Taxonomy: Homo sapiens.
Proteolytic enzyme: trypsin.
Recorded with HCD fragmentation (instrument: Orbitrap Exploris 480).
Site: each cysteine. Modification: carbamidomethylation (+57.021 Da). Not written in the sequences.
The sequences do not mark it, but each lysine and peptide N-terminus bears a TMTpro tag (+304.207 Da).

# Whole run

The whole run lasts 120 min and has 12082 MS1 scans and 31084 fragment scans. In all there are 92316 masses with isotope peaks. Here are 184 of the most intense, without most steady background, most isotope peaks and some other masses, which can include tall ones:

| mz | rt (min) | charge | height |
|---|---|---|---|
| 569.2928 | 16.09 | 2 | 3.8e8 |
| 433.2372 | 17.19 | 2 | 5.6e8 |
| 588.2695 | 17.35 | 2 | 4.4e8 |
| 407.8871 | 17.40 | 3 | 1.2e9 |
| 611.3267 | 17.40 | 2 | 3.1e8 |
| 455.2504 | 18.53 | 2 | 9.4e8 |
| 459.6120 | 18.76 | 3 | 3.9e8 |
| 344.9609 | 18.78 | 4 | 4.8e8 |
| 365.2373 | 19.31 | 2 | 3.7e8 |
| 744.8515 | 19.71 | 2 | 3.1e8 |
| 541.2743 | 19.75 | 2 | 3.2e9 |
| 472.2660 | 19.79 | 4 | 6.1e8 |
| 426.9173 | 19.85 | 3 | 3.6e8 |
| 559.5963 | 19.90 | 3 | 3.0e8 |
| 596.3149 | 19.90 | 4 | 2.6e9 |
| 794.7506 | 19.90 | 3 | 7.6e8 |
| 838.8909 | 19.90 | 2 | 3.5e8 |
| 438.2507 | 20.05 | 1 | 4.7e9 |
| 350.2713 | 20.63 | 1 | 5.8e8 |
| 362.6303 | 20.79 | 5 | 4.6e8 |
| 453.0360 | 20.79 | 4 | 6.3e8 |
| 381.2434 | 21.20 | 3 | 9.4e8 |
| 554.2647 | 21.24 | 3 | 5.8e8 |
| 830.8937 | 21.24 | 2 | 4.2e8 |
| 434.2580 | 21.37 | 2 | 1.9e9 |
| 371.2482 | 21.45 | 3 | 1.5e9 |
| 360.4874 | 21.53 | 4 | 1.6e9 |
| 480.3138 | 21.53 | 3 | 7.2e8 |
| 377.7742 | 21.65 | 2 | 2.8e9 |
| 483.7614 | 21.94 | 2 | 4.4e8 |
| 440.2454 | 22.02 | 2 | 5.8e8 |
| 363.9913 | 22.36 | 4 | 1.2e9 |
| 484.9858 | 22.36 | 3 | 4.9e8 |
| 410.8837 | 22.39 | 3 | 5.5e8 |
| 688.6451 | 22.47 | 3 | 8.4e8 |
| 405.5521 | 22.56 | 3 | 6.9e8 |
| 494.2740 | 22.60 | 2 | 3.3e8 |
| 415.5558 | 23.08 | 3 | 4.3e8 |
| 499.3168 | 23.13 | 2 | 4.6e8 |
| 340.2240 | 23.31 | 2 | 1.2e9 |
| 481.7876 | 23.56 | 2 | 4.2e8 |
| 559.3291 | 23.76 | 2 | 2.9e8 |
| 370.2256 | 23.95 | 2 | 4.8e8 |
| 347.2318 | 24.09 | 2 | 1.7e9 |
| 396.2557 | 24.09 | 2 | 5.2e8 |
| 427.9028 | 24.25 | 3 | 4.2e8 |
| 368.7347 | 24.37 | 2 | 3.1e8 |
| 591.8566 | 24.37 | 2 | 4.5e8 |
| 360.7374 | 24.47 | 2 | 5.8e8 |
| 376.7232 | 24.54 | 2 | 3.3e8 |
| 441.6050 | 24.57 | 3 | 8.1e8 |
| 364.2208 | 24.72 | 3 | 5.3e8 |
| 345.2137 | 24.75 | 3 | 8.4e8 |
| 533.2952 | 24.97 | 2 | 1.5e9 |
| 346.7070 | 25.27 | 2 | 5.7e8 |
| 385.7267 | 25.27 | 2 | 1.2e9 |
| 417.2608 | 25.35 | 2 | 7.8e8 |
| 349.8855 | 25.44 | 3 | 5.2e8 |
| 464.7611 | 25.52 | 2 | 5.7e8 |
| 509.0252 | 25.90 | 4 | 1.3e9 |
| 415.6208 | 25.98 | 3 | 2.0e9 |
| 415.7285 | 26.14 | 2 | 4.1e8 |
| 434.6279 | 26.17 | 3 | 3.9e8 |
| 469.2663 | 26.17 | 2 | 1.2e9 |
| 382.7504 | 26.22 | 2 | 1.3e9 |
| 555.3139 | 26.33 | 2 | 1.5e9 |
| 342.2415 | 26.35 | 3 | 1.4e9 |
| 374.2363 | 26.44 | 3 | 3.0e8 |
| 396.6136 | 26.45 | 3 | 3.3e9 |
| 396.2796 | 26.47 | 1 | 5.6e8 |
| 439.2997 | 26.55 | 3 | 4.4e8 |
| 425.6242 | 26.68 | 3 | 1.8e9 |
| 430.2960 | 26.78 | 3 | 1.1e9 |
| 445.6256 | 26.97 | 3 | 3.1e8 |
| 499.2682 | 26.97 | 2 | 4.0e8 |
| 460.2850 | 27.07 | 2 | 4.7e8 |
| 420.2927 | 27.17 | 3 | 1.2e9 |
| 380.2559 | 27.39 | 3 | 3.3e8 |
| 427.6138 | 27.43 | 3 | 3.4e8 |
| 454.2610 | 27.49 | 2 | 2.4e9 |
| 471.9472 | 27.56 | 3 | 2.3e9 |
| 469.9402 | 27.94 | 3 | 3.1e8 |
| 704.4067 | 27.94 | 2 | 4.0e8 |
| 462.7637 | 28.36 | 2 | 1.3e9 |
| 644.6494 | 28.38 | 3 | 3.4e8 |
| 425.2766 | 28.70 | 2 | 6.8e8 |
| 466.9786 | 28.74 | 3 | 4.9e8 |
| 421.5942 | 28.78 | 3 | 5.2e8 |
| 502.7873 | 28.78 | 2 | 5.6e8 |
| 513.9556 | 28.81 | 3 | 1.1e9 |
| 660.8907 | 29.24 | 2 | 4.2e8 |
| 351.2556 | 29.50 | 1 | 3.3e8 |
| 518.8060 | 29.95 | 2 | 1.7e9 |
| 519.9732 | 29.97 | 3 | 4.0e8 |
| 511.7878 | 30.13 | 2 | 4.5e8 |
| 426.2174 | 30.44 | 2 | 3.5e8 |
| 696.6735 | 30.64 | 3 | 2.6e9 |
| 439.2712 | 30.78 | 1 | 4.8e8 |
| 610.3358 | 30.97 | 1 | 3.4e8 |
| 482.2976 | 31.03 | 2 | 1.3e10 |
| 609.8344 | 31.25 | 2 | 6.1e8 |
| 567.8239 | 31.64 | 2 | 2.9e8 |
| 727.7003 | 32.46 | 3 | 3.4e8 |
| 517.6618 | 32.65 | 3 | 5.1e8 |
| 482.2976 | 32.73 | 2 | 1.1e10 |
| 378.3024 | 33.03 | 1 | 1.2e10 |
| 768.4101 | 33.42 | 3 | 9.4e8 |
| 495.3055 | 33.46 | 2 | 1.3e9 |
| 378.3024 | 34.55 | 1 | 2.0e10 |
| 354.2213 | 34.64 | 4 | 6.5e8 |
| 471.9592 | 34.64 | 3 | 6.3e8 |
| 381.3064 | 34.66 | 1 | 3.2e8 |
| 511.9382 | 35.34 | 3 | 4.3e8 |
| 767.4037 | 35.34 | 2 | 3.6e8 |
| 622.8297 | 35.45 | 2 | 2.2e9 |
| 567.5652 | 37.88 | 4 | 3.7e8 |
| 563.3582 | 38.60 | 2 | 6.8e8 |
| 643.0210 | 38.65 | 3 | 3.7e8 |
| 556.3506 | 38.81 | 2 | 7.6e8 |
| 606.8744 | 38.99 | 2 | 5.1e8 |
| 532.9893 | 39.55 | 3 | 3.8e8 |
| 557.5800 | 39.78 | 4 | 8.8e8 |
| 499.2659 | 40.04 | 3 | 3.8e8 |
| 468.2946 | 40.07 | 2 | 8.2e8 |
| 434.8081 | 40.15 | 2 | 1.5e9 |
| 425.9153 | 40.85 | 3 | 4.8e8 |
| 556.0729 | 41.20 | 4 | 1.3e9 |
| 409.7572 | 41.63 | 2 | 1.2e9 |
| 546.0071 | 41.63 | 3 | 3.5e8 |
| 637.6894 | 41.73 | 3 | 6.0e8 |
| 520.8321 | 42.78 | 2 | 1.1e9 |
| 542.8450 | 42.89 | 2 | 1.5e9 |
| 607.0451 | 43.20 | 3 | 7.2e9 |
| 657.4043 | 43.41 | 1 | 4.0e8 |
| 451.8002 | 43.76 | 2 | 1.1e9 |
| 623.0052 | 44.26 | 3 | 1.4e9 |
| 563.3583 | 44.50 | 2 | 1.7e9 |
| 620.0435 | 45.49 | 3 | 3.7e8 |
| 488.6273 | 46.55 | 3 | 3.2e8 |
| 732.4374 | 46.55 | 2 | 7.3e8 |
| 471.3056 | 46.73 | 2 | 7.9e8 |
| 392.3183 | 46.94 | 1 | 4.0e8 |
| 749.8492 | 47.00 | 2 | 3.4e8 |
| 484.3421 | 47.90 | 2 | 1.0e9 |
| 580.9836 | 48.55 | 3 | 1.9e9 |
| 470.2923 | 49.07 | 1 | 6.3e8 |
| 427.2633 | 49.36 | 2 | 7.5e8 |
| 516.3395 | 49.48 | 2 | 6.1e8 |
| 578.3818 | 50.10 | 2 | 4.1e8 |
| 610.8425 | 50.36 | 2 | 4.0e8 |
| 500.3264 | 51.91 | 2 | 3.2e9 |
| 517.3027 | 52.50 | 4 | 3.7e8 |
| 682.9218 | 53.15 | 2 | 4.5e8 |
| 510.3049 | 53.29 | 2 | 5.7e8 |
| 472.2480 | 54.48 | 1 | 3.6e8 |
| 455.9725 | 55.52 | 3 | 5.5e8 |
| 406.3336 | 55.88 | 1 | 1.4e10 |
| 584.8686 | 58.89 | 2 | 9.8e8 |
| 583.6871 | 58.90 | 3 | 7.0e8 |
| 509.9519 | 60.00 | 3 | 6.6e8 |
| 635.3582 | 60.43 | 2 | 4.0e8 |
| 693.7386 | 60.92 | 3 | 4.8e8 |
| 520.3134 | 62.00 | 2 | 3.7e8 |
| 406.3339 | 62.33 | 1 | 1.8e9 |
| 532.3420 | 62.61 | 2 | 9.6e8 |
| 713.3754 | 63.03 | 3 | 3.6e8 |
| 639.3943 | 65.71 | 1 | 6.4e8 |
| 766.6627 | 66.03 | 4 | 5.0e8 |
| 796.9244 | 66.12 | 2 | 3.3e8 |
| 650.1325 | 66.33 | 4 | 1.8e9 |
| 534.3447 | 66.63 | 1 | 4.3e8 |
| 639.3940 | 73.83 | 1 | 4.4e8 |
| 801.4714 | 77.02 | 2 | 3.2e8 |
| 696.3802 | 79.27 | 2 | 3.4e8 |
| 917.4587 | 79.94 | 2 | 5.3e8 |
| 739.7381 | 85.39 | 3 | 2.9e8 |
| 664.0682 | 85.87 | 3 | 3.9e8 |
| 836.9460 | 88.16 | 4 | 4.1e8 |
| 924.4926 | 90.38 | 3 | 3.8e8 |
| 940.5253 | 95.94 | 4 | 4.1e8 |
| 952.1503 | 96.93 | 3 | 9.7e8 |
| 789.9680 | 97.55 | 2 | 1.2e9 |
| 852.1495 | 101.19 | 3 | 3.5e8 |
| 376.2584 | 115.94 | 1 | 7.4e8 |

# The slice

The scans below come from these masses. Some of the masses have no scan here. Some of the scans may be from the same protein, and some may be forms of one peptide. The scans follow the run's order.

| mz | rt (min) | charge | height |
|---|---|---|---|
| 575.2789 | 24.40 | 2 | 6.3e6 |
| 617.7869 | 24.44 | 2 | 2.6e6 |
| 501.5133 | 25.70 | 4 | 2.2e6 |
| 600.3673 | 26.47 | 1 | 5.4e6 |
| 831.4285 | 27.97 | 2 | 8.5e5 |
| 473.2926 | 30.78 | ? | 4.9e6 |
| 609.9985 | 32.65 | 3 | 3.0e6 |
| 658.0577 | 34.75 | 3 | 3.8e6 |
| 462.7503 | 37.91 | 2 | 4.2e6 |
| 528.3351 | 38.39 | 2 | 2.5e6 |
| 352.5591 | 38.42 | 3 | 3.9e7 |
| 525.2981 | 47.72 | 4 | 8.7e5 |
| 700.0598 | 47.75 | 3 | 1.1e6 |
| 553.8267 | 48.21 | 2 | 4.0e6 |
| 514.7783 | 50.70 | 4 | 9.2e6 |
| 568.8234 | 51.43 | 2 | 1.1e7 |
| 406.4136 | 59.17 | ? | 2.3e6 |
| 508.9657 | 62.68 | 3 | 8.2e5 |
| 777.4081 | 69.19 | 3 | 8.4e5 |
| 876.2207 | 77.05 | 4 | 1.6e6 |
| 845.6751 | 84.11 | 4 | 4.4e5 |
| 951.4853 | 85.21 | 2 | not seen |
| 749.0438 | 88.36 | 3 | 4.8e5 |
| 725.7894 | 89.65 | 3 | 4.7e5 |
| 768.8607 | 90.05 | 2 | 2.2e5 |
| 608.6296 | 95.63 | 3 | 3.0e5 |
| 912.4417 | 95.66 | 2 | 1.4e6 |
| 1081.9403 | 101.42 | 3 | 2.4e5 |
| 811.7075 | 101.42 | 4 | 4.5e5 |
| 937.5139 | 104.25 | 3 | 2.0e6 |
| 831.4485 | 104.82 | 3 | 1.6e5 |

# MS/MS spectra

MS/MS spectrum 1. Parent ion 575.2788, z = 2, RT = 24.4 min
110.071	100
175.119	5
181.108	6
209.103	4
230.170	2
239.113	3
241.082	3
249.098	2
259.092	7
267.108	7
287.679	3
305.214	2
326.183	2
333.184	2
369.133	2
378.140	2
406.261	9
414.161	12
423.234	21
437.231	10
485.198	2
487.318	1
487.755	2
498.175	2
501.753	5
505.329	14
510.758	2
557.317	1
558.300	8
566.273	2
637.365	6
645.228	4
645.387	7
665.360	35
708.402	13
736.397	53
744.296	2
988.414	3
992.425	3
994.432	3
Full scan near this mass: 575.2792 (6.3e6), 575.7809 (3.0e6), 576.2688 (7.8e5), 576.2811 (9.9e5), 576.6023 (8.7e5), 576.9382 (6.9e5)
Ions assigned: 414.16 = y3 +HEE | 485.20 = y4 +A | 645.23 = y5 +C | 744.30 = y6 +V | 406.26 = b1 +T | 505.33 = b2 +V | 665.36 = b3 +C | 736.40 = b4 +A | 437.23 = b5 2+ +H | 501.75 = b6 2+ +E | 259.09 = y2-H2O | 487.32 = b2-H2O | 637.37 = a3 | 708.40 = a4 | 566.27 = p-H2O 2+ | 181.11 = int AH-CO | 209.10 = int AH | 239.11 = int HE-CO | 249.10 = int HE-H2O | 267.11 = int HE | 369.13 = int CAH | 498.18 = int CAHE | 110.07 = H immonium | 305.21 = tag ion
Candidate: TVCAHEE - 0.99
Source protein: Microfibrillar-associated protein 2 (MFAP2, P55001)

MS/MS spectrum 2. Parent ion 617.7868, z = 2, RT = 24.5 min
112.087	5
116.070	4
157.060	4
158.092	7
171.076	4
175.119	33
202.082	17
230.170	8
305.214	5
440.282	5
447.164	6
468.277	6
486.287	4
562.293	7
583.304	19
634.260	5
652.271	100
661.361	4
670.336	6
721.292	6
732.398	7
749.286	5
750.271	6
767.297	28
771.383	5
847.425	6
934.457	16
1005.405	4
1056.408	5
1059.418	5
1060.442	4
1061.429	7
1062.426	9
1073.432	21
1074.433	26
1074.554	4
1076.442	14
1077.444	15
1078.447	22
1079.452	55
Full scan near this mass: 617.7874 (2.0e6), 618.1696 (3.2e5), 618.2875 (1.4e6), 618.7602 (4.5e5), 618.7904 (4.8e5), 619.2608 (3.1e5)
Ions assigned: 175.12 = y1 +R | 652.27 = y5 | 767.30 = y6 +D | 468.28 = b1 +Y | 583.30 = b2 +D | 670.34 = b3 +S | 771.38 = b4 +T | 158.09 = y1-NH3 | 447.16 = y3-NH3 | 634.26 = y5-H2O | 749.29 = y6-H2O | 750.27 = y6-NH3 | 440.28 = a1 | 112.09 = R-NH3 immonium | 305.21 = tag ion
Candidate: YDSTCER - 0.99
Source protein: Complement component C8 alpha chain (C8A, P07357)

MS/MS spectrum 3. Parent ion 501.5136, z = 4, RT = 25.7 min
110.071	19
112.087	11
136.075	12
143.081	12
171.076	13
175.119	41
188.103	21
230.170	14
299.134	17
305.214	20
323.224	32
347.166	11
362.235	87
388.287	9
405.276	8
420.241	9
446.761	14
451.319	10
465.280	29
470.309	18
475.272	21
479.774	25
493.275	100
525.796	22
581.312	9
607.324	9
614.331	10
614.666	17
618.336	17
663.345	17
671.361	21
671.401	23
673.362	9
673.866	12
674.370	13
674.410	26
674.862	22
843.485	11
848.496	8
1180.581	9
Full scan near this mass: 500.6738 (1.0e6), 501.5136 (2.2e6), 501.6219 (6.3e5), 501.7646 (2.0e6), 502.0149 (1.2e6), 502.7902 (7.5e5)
Ions assigned: -
Candidate: none found

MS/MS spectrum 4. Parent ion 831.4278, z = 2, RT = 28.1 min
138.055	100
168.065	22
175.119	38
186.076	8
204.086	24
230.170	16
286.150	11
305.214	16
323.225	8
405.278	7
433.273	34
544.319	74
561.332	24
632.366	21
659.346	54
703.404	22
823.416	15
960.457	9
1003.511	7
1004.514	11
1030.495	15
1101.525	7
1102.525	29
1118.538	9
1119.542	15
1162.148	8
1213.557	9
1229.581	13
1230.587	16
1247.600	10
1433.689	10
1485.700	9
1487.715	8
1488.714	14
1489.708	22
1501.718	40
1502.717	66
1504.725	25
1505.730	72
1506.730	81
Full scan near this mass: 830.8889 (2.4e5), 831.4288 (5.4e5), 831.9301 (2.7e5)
Ions assigned: 175.12 = y1 +R | 544.32 = y5 | 659.35 = y6 +D | 1030.50 = y10 | 1101.53 = y11 +A | 1229.58 = y12 +Q | 433.27 = b1 +Q | 561.33 = b2 +Q | 632.37 = b3 +A | 703.40 = b4 +A | 1003.51 = b7 +QGD | 1118.54 = b8 +D | 286.15 = y2-NH3 | 405.28 = a1 | 305.21 = tag ion | 1230.59 = y12 iso1
Candidate: QQAAQGDDAGLQR - 0.99
Source protein: Utrophin (UTRN, P46939)

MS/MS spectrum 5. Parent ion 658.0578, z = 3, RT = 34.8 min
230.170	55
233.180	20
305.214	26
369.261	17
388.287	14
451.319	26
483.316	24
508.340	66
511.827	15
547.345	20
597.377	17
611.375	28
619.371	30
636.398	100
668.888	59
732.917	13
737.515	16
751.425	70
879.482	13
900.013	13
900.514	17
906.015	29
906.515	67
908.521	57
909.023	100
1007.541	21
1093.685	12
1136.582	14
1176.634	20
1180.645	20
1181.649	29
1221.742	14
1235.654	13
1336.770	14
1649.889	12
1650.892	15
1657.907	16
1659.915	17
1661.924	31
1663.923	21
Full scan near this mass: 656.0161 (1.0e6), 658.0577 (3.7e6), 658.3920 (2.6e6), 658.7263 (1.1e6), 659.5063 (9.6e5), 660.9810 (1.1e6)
Ions assigned: 451.32 = y1 +K | 508.34 = y2 +G | 636.40 = y3 +Q | 751.43 = y4 +N(+0.98) | 879.48 = y5 +Q | 1007.54 = y7 +GA | 1136.58 = y8 +E | 1235.65 = y9 +V | 737.52 = b1 +K | 369.26 = b1 2+ | 483.32 = b3 2+ +VE | 511.83 = b4 2+ +G | 1093.69 = b5 +A | 547.35 = b5 2+ | 1221.74 = b6 +Q | 611.38 = b6 2+ | 1336.77 = b7 +N(+0.98) | 668.89 = b7 2+ | 732.92 = b8 2+ +Q | 619.37 = y3-NH3 | 305.21 = tag ion
Candidate: KVEGAQN(+0.98)QGK - 0.99
Source protein: Ribosome-binding protein 1 (RRBP1, Q9P2E9)

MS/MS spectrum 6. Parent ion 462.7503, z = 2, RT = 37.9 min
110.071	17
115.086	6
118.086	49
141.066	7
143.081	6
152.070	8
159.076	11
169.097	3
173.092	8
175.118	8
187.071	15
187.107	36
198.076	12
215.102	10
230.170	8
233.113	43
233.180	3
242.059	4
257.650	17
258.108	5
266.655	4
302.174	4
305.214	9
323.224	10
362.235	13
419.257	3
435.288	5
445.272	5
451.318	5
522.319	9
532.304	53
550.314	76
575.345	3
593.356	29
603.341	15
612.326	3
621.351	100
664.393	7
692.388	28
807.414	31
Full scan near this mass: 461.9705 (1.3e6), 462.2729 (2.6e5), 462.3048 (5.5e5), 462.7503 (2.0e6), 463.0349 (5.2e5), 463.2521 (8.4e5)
Ions assigned: 118.09 = y1 +V | 233.11 = y2 +D | 362.24 = b1 +G | 550.31 = b3 +TS | 621.35 = b4 +A | 692.39 = b5 +A | 807.41 = b6 +D | 215.10 = y2-H2O | 445.27 = b2-H2O | 532.30 = b3-H2O | 603.34 = b4-H2O | 435.29 = a2 | 522.32 = a3 | 593.36 = a4 | 664.39 = a5 | 115.09 = int AA-CO | 141.07 = int SA-H2O | 143.08 = int AA | 159.08 = int SA | 187.07 = int AD | 258.11 = int AAD | 305.21 = tag ion
Candidate: GTSAADV - 0.95
Source protein: Phosphatidylinositol transfer protein beta isoform (PITPNB, P48739)

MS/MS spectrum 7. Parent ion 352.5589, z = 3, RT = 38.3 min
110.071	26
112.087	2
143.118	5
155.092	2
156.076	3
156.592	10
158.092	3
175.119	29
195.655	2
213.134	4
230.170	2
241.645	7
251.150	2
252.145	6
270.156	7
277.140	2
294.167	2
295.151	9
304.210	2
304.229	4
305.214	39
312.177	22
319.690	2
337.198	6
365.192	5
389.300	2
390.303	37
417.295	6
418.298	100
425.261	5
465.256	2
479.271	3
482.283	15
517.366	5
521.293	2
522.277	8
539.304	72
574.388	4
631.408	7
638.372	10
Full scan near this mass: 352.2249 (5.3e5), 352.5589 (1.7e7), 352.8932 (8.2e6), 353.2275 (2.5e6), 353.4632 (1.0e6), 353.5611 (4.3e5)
Ions assigned: 175.12 = y1 +R | 312.18 = y2 +H | 156.59 = y2 2+ | 425.26 = y3 +L | 213.13 = y3 2+ | 482.28 = y4 +G | 241.65 = y4 2+ | 539.30 = y5 +G | 270.16 = y5 2+ | 638.37 = y6 +V | 319.69 = y6 2+ | 418.30 = b1 +L | 517.37 = b2 +V | 574.39 = b3 +G | 631.41 = b4 +G | 158.09 = y1-NH3 | 294.17 = y2-H2O | 295.15 = y2-NH3 | 465.26 = y4-NH3 | 522.28 = y5-NH3 | 390.30 = a1 | 251.15 = int LH | 365.19 = int GGLH | 110.07 = H immonium | 112.09 = R-NH3 immonium | 305.21 = tag ion
Candidate: LVGGLHR - 0.99
Source protein: CD5 antigen-like (CD5L, O43866)

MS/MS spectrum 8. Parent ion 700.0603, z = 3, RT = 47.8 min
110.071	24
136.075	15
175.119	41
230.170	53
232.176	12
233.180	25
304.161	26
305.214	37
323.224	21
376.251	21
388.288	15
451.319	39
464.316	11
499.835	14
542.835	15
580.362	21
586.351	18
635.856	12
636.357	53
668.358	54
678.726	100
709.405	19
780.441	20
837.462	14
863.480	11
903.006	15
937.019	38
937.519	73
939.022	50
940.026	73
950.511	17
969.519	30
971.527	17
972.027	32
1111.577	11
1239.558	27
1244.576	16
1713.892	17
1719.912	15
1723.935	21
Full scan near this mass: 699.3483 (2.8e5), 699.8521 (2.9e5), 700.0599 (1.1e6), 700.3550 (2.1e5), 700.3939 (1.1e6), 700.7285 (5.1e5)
Ions assigned: 451.32 = y1 +K | 580.36 = y2 +E | 709.41 = y3 +E | 780.44 = y4 +A | 376.25 = b1 +A | 542.84 = b4 2+ +KFE | 586.35 = b5 2+ +S | 863.48 = y5-CH4SO | 950.51 = y6-CH4SO | 678.73 = p-CH4SO 3+ | 305.21 = tag ion
Candidate: AKFESM(+15.99)AEEK - 0.90
Source protein: Hematopoietic lineage cell-specific protein (HCLS1, P14317)

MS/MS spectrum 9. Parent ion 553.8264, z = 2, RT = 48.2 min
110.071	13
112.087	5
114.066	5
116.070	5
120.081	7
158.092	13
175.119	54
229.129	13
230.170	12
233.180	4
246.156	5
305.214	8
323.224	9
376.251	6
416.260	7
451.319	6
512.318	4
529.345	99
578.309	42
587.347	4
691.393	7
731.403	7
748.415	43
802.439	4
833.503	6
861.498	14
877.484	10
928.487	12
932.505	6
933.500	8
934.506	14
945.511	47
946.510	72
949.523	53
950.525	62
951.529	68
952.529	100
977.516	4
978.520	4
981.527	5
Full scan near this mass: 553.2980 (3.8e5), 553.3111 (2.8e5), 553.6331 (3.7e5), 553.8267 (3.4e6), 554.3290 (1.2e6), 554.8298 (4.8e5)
Ions assigned: 175.12 = y1 +R | 246.16 = y2 +A | 416.26 = y4 +LG | 529.35 = y5 +L | 731.40 = y7 +SD | 376.25 = b1 +A | 578.31 = b3 +SD | 691.39 = b4 +L | 861.50 = b6 +LG | 158.09 = y1-NH3 | 229.13 = y2-NH3 | 512.32 = y5-NH3 | 833.50 = a6 | 112.09 = R-NH3 immonium | 305.21 = tag ion
Candidate: ASDLLGAR - 0.90; or ASDLGLAR - 0.05
The order of two neighbouring residues is in doubt.
Source protein: Forkhead box protein P3 (FOXP3, Q9BZS1)

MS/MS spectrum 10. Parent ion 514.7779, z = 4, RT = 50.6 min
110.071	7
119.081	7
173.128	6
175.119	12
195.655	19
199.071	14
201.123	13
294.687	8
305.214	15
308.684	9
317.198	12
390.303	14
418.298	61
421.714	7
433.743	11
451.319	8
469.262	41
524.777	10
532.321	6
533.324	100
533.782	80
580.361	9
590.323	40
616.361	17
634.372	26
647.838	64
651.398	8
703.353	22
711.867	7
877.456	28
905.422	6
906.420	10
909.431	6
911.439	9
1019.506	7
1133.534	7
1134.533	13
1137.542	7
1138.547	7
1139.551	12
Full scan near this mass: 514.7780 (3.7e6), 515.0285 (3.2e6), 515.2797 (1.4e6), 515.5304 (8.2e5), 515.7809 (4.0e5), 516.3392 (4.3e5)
Ions assigned: -
Candidate: none found

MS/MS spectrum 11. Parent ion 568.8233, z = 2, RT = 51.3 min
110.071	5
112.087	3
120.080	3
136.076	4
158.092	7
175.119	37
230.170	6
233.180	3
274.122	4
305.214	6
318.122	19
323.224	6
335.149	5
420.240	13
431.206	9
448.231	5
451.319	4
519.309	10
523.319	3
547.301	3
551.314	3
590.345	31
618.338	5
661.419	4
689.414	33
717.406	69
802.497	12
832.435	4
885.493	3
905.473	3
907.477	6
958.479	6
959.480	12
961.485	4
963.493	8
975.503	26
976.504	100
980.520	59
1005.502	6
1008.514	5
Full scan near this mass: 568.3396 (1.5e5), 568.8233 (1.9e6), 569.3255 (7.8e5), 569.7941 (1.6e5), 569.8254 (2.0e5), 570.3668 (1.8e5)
Ions assigned: 175.12 = y1 +R | 335.15 = y2 +C | 448.23 = y3 +L | 547.30 = y4 +V | 618.34 = y5 +A | 717.41 = y6 +V | 420.24 = b1 +D | 519.31 = b2 +V | 590.35 = b3 +A | 689.41 = b4 +V | 802.50 = b5 +L | 158.09 = y1-NH3 | 318.12 = y2-NH3 | 431.21 = y3-NH3 | 661.42 = a4 | 274.12 = int LC | 112.09 = R-NH3 immonium | 305.21 = tag ion
Candidate: DVAVLCR - 0.99
Source protein: CD5 antigen-like (CD5L, O43866)

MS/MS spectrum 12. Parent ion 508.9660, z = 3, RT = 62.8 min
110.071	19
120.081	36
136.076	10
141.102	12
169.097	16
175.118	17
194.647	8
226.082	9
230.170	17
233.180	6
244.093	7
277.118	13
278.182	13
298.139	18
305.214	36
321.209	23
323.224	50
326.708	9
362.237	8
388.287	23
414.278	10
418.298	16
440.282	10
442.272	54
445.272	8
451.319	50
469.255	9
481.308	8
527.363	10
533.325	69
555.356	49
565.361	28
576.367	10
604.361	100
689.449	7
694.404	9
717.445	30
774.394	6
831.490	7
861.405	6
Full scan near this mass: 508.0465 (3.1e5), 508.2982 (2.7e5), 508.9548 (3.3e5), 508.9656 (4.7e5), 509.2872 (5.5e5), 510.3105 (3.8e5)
Ions assigned: 451.32 = y1 +K | 565.36 = y2 +N | 694.40 = y3 +E | 418.30 = b1 +I | 533.33 = b2 +D | 604.36 = b3 +A | 717.45 = b4 +L | 831.49 = b5 +N | 576.37 = a3 | 689.45 = a4 | 305.21 = tag ion
Candidate: IDALNENK - 0.99
Source protein: Beta-lactoglobulin (LGB, P02754, Bos taurus), a common contaminant

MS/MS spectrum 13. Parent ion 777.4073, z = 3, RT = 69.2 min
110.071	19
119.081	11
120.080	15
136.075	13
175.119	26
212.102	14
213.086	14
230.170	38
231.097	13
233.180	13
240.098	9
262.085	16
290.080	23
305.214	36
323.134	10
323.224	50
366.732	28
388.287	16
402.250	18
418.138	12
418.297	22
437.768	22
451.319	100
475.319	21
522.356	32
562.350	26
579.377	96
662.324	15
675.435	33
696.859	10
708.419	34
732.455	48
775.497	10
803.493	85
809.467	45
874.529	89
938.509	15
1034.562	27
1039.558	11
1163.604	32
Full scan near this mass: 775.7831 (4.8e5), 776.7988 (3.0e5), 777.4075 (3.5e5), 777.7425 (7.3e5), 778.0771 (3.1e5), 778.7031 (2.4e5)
Ions assigned: 451.32 = y1 +K | 522.36 = y2 +A | 579.38 = y3 +G | 708.42 = y4 +E | 809.47 = y5 +T | 938.51 = y6 +Q(+0.98) | 1039.56 = y7 +T | 418.30 = b1 +L | 475.32 = b2 +G | 562.35 = b3 +S | 675.44 = b4 +L | 732.46 = b5 +G | 803.49 = b6 +A | 874.53 = b7 +A | 1034.56 = b8 +C | 1163.60 = b9 +E | 775.50 = a6 | 213.09 = int TQ(+0.98)-H2O | 231.10 = int TQ(+0.98) | 262.09 = int CE-CO | 290.08 = int CE | 418.14 = int CEQ | 305.21 = tag ion
Candidate: LGSLGAACEQTQ(+0.98)TEGAK - 0.90
Source protein: Complement component C8 alpha chain (C8A, P07357)

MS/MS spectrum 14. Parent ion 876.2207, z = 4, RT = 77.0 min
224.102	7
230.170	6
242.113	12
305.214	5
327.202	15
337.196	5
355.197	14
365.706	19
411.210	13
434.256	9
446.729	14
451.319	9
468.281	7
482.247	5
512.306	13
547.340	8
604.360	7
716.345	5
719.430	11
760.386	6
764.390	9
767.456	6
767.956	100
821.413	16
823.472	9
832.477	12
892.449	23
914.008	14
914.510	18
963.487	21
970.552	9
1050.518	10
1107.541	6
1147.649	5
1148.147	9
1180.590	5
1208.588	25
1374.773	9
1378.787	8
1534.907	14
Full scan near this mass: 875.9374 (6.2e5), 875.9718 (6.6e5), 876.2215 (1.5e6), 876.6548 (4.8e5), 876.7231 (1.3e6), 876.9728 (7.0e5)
Ions assigned: 451.32 = y1 +K | 719.43 = y7 2+ | 1534.91 = y8 +P | 767.96 = y8 2+ | 512.31 = y8 3+ | 832.48 = y9 2+ +E | 914.01 = y10 2+ +Y | 970.55 = y11 2+ +L | 1147.65 = y15 2+ | 434.26 = b1 +E | 547.34 = b2 +L | 604.36 = b3 +G | 764.39 = b4 +C | 821.41 = b5 +G | 892.45 = b6 +A | 963.49 = b7 +A | 1050.52 = b8 +S | 1107.54 = b9 +G | 1208.59 = b10 +T | 823.47 = y9-H2O 2+ | 1180.59 = a10 | 224.10 = int PSG-H2O | 242.11 = int PSG | 355.20 = int PSGI | 468.28 = int PSGIL | 305.21 = tag ion | 914.51 = y10 2+ iso1 | 1148.15 = y15 2+ iso1
Candidate: ELGCGAASGTPSGILYEPPAEKEQK - 0.99
Source protein: CD5 antigen-like (CD5L, O43866)

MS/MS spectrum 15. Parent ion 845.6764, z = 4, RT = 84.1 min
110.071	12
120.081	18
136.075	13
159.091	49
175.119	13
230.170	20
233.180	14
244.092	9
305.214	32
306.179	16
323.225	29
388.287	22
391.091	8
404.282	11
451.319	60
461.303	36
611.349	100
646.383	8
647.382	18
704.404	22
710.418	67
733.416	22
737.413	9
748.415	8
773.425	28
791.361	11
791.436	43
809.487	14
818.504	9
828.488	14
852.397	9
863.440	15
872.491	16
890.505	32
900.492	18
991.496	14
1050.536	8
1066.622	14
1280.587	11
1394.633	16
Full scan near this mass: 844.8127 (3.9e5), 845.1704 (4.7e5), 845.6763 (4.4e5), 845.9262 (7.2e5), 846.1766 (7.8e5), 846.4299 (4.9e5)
Ions assigned: 451.32 = y1 +K | 611.35 = y2 +C | 306.18 = y2 2+ | 710.42 = y3 +V | 809.49 = y4 +V | 900.49 = y10 2+ | 461.30 = b2 +GV | 647.38 = b3 +W | 704.40 = b4 +G | 791.44 = b5 +S | 890.51 = b6 +V | 1050.54 = b7 +C | 1280.59 = b9 +DD | 1394.63 = b10 +N | 773.43 = b5-H2O | 872.49 = b6-H2O | 244.09 = int DQ | 391.09 = int CDD | 748.42 = int GEKE | 159.09 = W immonium | 305.21 = tag ion
Candidate: GVWGSVCDDNWGEKEDQVVCK - 0.99
Source protein: CD5 antigen-like (CD5L, O43866)

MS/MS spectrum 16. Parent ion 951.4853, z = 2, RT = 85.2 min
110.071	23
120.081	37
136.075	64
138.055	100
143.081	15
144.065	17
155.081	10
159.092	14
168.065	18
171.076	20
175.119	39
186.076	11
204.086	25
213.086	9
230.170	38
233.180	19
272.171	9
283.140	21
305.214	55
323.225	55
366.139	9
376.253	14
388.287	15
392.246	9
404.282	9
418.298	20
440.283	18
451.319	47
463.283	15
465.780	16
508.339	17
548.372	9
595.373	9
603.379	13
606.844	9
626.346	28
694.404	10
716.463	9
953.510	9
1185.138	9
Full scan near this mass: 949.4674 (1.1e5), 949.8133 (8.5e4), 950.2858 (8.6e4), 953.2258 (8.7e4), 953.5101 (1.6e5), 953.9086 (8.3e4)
Ions assigned: -
Candidate: unidentified

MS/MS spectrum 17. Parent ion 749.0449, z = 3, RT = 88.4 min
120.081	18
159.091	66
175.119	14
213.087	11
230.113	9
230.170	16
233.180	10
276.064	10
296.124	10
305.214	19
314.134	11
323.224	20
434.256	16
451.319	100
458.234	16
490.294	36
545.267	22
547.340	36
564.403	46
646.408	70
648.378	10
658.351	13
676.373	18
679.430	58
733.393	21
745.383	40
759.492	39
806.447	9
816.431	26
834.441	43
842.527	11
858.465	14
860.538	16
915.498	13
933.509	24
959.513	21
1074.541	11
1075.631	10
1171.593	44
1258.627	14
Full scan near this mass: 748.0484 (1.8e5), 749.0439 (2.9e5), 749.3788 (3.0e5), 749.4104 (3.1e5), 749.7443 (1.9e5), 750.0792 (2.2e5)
Ions assigned: 451.32 = y1 +K | 564.40 = y2 +I | 679.43 = y3 +D | 490.29 = b2 +GQ | 676.37 = b3 +W | 733.39 = b4 +G | 834.44 = b5 +T | 933.51 = b6 +V | 816.43 = b5-H2O | 915.50 = b6-H2O | 648.38 = a3 | 806.45 = a5 | 276.06 = int CD | 159.09 = W immonium | 305.21 = tag ion
Candidate: GQWGTVCDDGWDIK - 0.99
Source protein: CD5 antigen-like (CD5L, O43866)

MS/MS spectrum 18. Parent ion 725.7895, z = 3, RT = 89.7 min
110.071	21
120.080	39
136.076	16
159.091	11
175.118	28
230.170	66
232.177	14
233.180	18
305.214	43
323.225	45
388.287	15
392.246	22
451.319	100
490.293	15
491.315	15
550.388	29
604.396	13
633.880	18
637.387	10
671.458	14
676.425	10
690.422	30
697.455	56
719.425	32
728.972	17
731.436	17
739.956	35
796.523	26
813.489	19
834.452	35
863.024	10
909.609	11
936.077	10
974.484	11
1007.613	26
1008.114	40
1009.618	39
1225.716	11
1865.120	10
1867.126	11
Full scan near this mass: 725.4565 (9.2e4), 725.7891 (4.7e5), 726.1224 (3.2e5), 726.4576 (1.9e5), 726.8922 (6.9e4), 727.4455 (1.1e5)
Ions assigned: 451.32 = y1 +K | 550.39 = y2 +V | 697.46 = y3 +F | 796.52 = y4 +V | 909.61 = y5 +L | 671.46 = y6 2+ +K | 728.97 = y7 2+ +D | 392.25 = b1 +S | 491.32 = b2 +V | 604.40 = b3 +L | 719.43 = b4 +D | 834.45 = b5 +D | 633.88 = b6 2+ +K | 690.42 = b7 2+ +L | 739.96 = b8 2+ +V | 813.49 = b9 2+ +F | 863.02 = b10 2+ +V | 731.44 = b8-NH3 2+ | 120.08 = F immonium | 305.21 = tag ion
Candidate: SVLDDKLVFVK - 0.99
Source protein: Anoctamin-6 (ANO6, Q4KMQ2)

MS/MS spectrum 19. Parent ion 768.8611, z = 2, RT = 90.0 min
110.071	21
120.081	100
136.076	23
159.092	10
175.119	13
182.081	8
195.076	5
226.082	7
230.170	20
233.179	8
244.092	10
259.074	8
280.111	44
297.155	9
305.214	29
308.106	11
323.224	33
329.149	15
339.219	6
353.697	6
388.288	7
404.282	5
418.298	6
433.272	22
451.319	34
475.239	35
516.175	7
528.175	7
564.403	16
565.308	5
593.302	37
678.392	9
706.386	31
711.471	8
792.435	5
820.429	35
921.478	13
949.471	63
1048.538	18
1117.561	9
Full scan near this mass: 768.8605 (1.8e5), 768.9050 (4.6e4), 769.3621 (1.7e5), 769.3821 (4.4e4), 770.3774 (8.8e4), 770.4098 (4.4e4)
Ions assigned: 182.08 = y1 +Y | 329.15 = y2 +F | 433.27 = b1 +Q | 593.30 = b2 +C | 706.39 = b3 +L | 820.43 = b4 +N | 949.47 = b5 +E | 1048.54 = b6 +V | 565.31 = a2 | 678.39 = a3 | 792.44 = a4 | 921.48 = a5 | 226.08 = int NE-H2O | 244.09 = int NE | 280.11 = int CF-CO | 308.11 = int CF | 120.08 = F immonium | 136.08 = Y immonium | 305.21 = tag ion
Candidate: QCLNEVCFY - 0.99
Source protein: Microfibrillar-associated protein 2 (MFAP2, P55001)

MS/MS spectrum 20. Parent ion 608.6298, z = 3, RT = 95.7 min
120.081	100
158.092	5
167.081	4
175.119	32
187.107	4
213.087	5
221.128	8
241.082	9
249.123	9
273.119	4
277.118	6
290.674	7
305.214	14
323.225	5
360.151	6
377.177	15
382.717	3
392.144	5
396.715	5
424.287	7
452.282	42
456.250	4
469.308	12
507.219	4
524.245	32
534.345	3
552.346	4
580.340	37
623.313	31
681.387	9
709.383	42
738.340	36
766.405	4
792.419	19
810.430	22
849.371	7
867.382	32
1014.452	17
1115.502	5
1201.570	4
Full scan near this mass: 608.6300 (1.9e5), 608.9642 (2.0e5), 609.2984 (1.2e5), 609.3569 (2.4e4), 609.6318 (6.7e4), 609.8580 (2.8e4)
Ions assigned: 175.12 = y1 +R | 377.18 = y3 +SD | 524.25 = y4 +F | 623.31 = y5 +V | 738.34 = y6 +D | 867.38 = y7 +E | 1014.45 = y8 +F | 1115.50 = y9 +T | 452.28 = b1 +F | 580.34 = b2 +Q | 709.38 = b3 +E | 810.43 = b4 +T | 1201.57 = b7 +FED | 158.09 = y1-NH3 | 273.12 = y2-NH3 | 360.15 = y3-NH3 | 507.22 = y4-NH3 | 849.37 = y7-H2O | 792.42 = b4-H2O | 424.29 = a1 | 552.35 = a2 | 681.39 = a3 | 221.13 = int TF-CO | 249.12 = int TF | 277.12 = int FE | 392.14 = int FED | 120.08 = F immonium | 305.21 = tag ion
Candidate: FQETFEDVFSDR - 0.99
Source protein: Tartrate-resistant acid phosphatase type 5 (ACP5, P13686)

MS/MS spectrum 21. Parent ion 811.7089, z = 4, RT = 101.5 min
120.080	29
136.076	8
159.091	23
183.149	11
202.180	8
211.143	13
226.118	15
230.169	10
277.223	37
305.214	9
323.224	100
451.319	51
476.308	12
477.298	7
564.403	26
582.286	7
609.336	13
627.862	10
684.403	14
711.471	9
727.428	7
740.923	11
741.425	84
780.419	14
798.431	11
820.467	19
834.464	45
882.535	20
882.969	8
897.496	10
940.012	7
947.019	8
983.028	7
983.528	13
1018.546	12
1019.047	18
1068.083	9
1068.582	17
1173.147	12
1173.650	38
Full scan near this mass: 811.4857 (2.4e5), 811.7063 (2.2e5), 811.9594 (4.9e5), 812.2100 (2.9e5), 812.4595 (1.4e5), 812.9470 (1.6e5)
Ions assigned: 451.32 = y1 +K | 564.40 = y2 +I | 711.47 = y3 +F | 882.54 = y5 +GN | 476.31 = b3 2+ +KVN(+0.98) | 627.86 = b6 2+ +ESS | 684.40 = b7 2+ +L | 741.43 = b8 2+ +N | 834.46 = b9 2+ +W | 947.02 = b11 2+ +PQ | 1068.08 = b13 2+ +LE | 226.12 = int PQ | 582.29 = int PQLEN | 120.08 = F immonium | 159.09 = W immonium | 305.21 = tag ion | 1068.58 = b13 2+ iso1
Candidate: KVN(+0.98)ESSLNWPQLENIGNFIK - 0.95
Source protein: Calponin-3 (CNN3, Q15417)

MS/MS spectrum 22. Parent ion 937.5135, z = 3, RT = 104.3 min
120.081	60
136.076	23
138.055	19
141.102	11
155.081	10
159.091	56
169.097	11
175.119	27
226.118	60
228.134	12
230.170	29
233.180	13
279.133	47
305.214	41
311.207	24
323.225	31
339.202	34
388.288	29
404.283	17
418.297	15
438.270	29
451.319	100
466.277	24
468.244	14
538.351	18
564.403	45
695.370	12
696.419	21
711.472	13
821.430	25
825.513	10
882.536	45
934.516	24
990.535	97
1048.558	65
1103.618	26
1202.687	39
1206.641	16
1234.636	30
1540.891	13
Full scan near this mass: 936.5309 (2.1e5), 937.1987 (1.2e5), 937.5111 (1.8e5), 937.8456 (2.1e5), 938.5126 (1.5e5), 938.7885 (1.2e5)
Against scan 21, the neutral mass is about 433.29 Da lighter. Recurring here: that scan's y1, y2, y3 and y5.
Ions assigned: 451.32 = y1 +K | 564.40 = y2 +I | 711.47 = y3 +F | 825.51 = y4 +N | 882.54 = y5 +G | 404.28 = b1 +V | 821.43 = b5 | 934.52 = b6 +L | 1048.56 = b7 +N | 1234.64 = b8 +W | 1206.64 = a8 | 339.20 = int PQL | 468.24 = int PQLE | 695.37 = int PQLENI | 120.08 = F immonium | 159.09 = W immonium | 305.21 = tag ion
Candidate: VNESSLNWPQLENIGNFIK - 0.99
Source protein: Calponin-3 (CNN3, Q15417)

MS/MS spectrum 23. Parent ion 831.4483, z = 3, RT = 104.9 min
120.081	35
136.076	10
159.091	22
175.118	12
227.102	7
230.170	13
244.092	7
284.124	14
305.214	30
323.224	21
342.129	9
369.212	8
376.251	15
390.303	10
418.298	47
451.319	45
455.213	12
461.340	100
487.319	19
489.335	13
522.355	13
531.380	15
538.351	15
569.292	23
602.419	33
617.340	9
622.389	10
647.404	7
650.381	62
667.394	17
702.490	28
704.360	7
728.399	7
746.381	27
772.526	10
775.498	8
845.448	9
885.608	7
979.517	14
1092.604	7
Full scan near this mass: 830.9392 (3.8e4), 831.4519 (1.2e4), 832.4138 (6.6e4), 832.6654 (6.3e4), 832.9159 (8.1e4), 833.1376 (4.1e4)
Ions assigned: 175.12 = y1 +R | 979.52 = y9 | 1092.60 = y10 +L | 704.36 = y12 2+ +EW | 418.30 = b1 +L | 531.38 = b2 +L | 602.42 = b3 +A | 728.40 = y7-NH3 | 390.30 = a1 | 369.21 = int LAPS | 120.08 = F immonium | 159.09 = W immonium | 305.21 = tag ion
Candidate: LLAPSDSPEWLSFDVTGVVR - 0.90
Source protein: Transforming growth factor beta-1 proprotein (TGFB1, P01137)

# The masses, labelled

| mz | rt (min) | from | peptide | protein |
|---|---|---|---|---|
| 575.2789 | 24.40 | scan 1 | TVCAHEE | MFAP2 |
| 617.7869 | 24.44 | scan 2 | YDSTCER | C8A |
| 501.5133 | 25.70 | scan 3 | unknown | - |
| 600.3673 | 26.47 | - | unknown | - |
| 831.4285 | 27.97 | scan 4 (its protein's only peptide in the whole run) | QQAAQGDDAGLQR | UTRN (rests on one peptide) |
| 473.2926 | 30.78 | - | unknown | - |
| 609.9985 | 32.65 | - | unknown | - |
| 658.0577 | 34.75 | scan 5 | KVEGAQN(+0.98)QGK | RRBP1 |
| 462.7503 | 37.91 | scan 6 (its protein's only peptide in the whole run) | GTSAADV | PITPNB (rests on one peptide) |
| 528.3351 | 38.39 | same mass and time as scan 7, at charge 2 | LVGGLHR | CD5L |
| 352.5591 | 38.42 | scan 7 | LVGGLHR | CD5L |
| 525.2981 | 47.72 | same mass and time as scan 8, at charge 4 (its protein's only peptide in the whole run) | AKFESM(+15.99)AEEK | HCLS1 (rests on one peptide) |
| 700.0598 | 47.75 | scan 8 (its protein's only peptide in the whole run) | AKFESM(+15.99)AEEK | HCLS1 (rests on one peptide) |
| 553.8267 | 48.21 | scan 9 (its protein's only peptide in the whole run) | ASDLLGAR | FOXP3 (rests on one peptide) |
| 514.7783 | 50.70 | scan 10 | unknown | - |
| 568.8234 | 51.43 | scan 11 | DVAVLCR | CD5L |
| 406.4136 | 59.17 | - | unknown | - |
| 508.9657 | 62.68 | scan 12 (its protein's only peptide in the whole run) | IDALNENK | LGB of Bos taurus, a contaminant (rests on one peptide) |
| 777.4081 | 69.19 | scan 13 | LGSLGAACEQTQ(+0.98)TEGAK | C8A |
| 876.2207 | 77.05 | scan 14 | ELGCGAASGTPSGILYEPPAEKEQK | CD5L |
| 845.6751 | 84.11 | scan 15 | GVWGSVCDDNWGEKEDQVVCK | CD5L |
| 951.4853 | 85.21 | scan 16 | unknown | - |
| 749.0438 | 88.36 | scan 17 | GQWGTVCDDGWDIK | CD5L |
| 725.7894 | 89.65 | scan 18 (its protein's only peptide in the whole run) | SVLDDKLVFVK | ANO6 (rests on one peptide) |
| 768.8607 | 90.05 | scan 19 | QCLNEVCFY | MFAP2 |
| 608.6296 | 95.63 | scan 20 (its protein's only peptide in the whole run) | FQETFEDVFSDR | ACP5 (rests on one peptide) |
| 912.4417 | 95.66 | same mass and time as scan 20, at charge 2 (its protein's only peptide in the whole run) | FQETFEDVFSDR | ACP5 (rests on one peptide) |
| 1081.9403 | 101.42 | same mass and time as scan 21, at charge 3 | KVN(+0.98)ESSLNWPQLENIGNFIK | CNN3 |
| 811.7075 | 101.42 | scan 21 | KVN(+0.98)ESSLNWPQLENIGNFIK | CNN3 |
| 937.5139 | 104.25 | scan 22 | VNESSLNWPQLENIGNFIK | CNN3 |
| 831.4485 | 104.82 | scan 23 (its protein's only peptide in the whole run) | LLAPSDSPEWLSFDVTGVVR | TGFB1 (rests on one peptide) |

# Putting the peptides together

- Scans 1 and 19: 2 peptides of Microfibrillar-associated protein 2 (MFAP2, P55001). These scans cover residues 116-124 and 140-146 of its 183 residues.
- Scans 2 and 13: 2 peptides of Complement component C8 alpha chain (C8A, P07357). These scans cover residues 190-196 and 521-537 of its 584 residues.
- Scans 7, 11, 14, 15 and 17: 5 peptides of CD5 antigen-like (CD5L, O43866). These scans cover residues 26-32, 43-88 and 263-283 of its 347 residues.
- Scans 21 and 22: 2 peptides of Calponin-3 (CNN3, Q15417). These scans cover residues 72-91 of its 329 residues.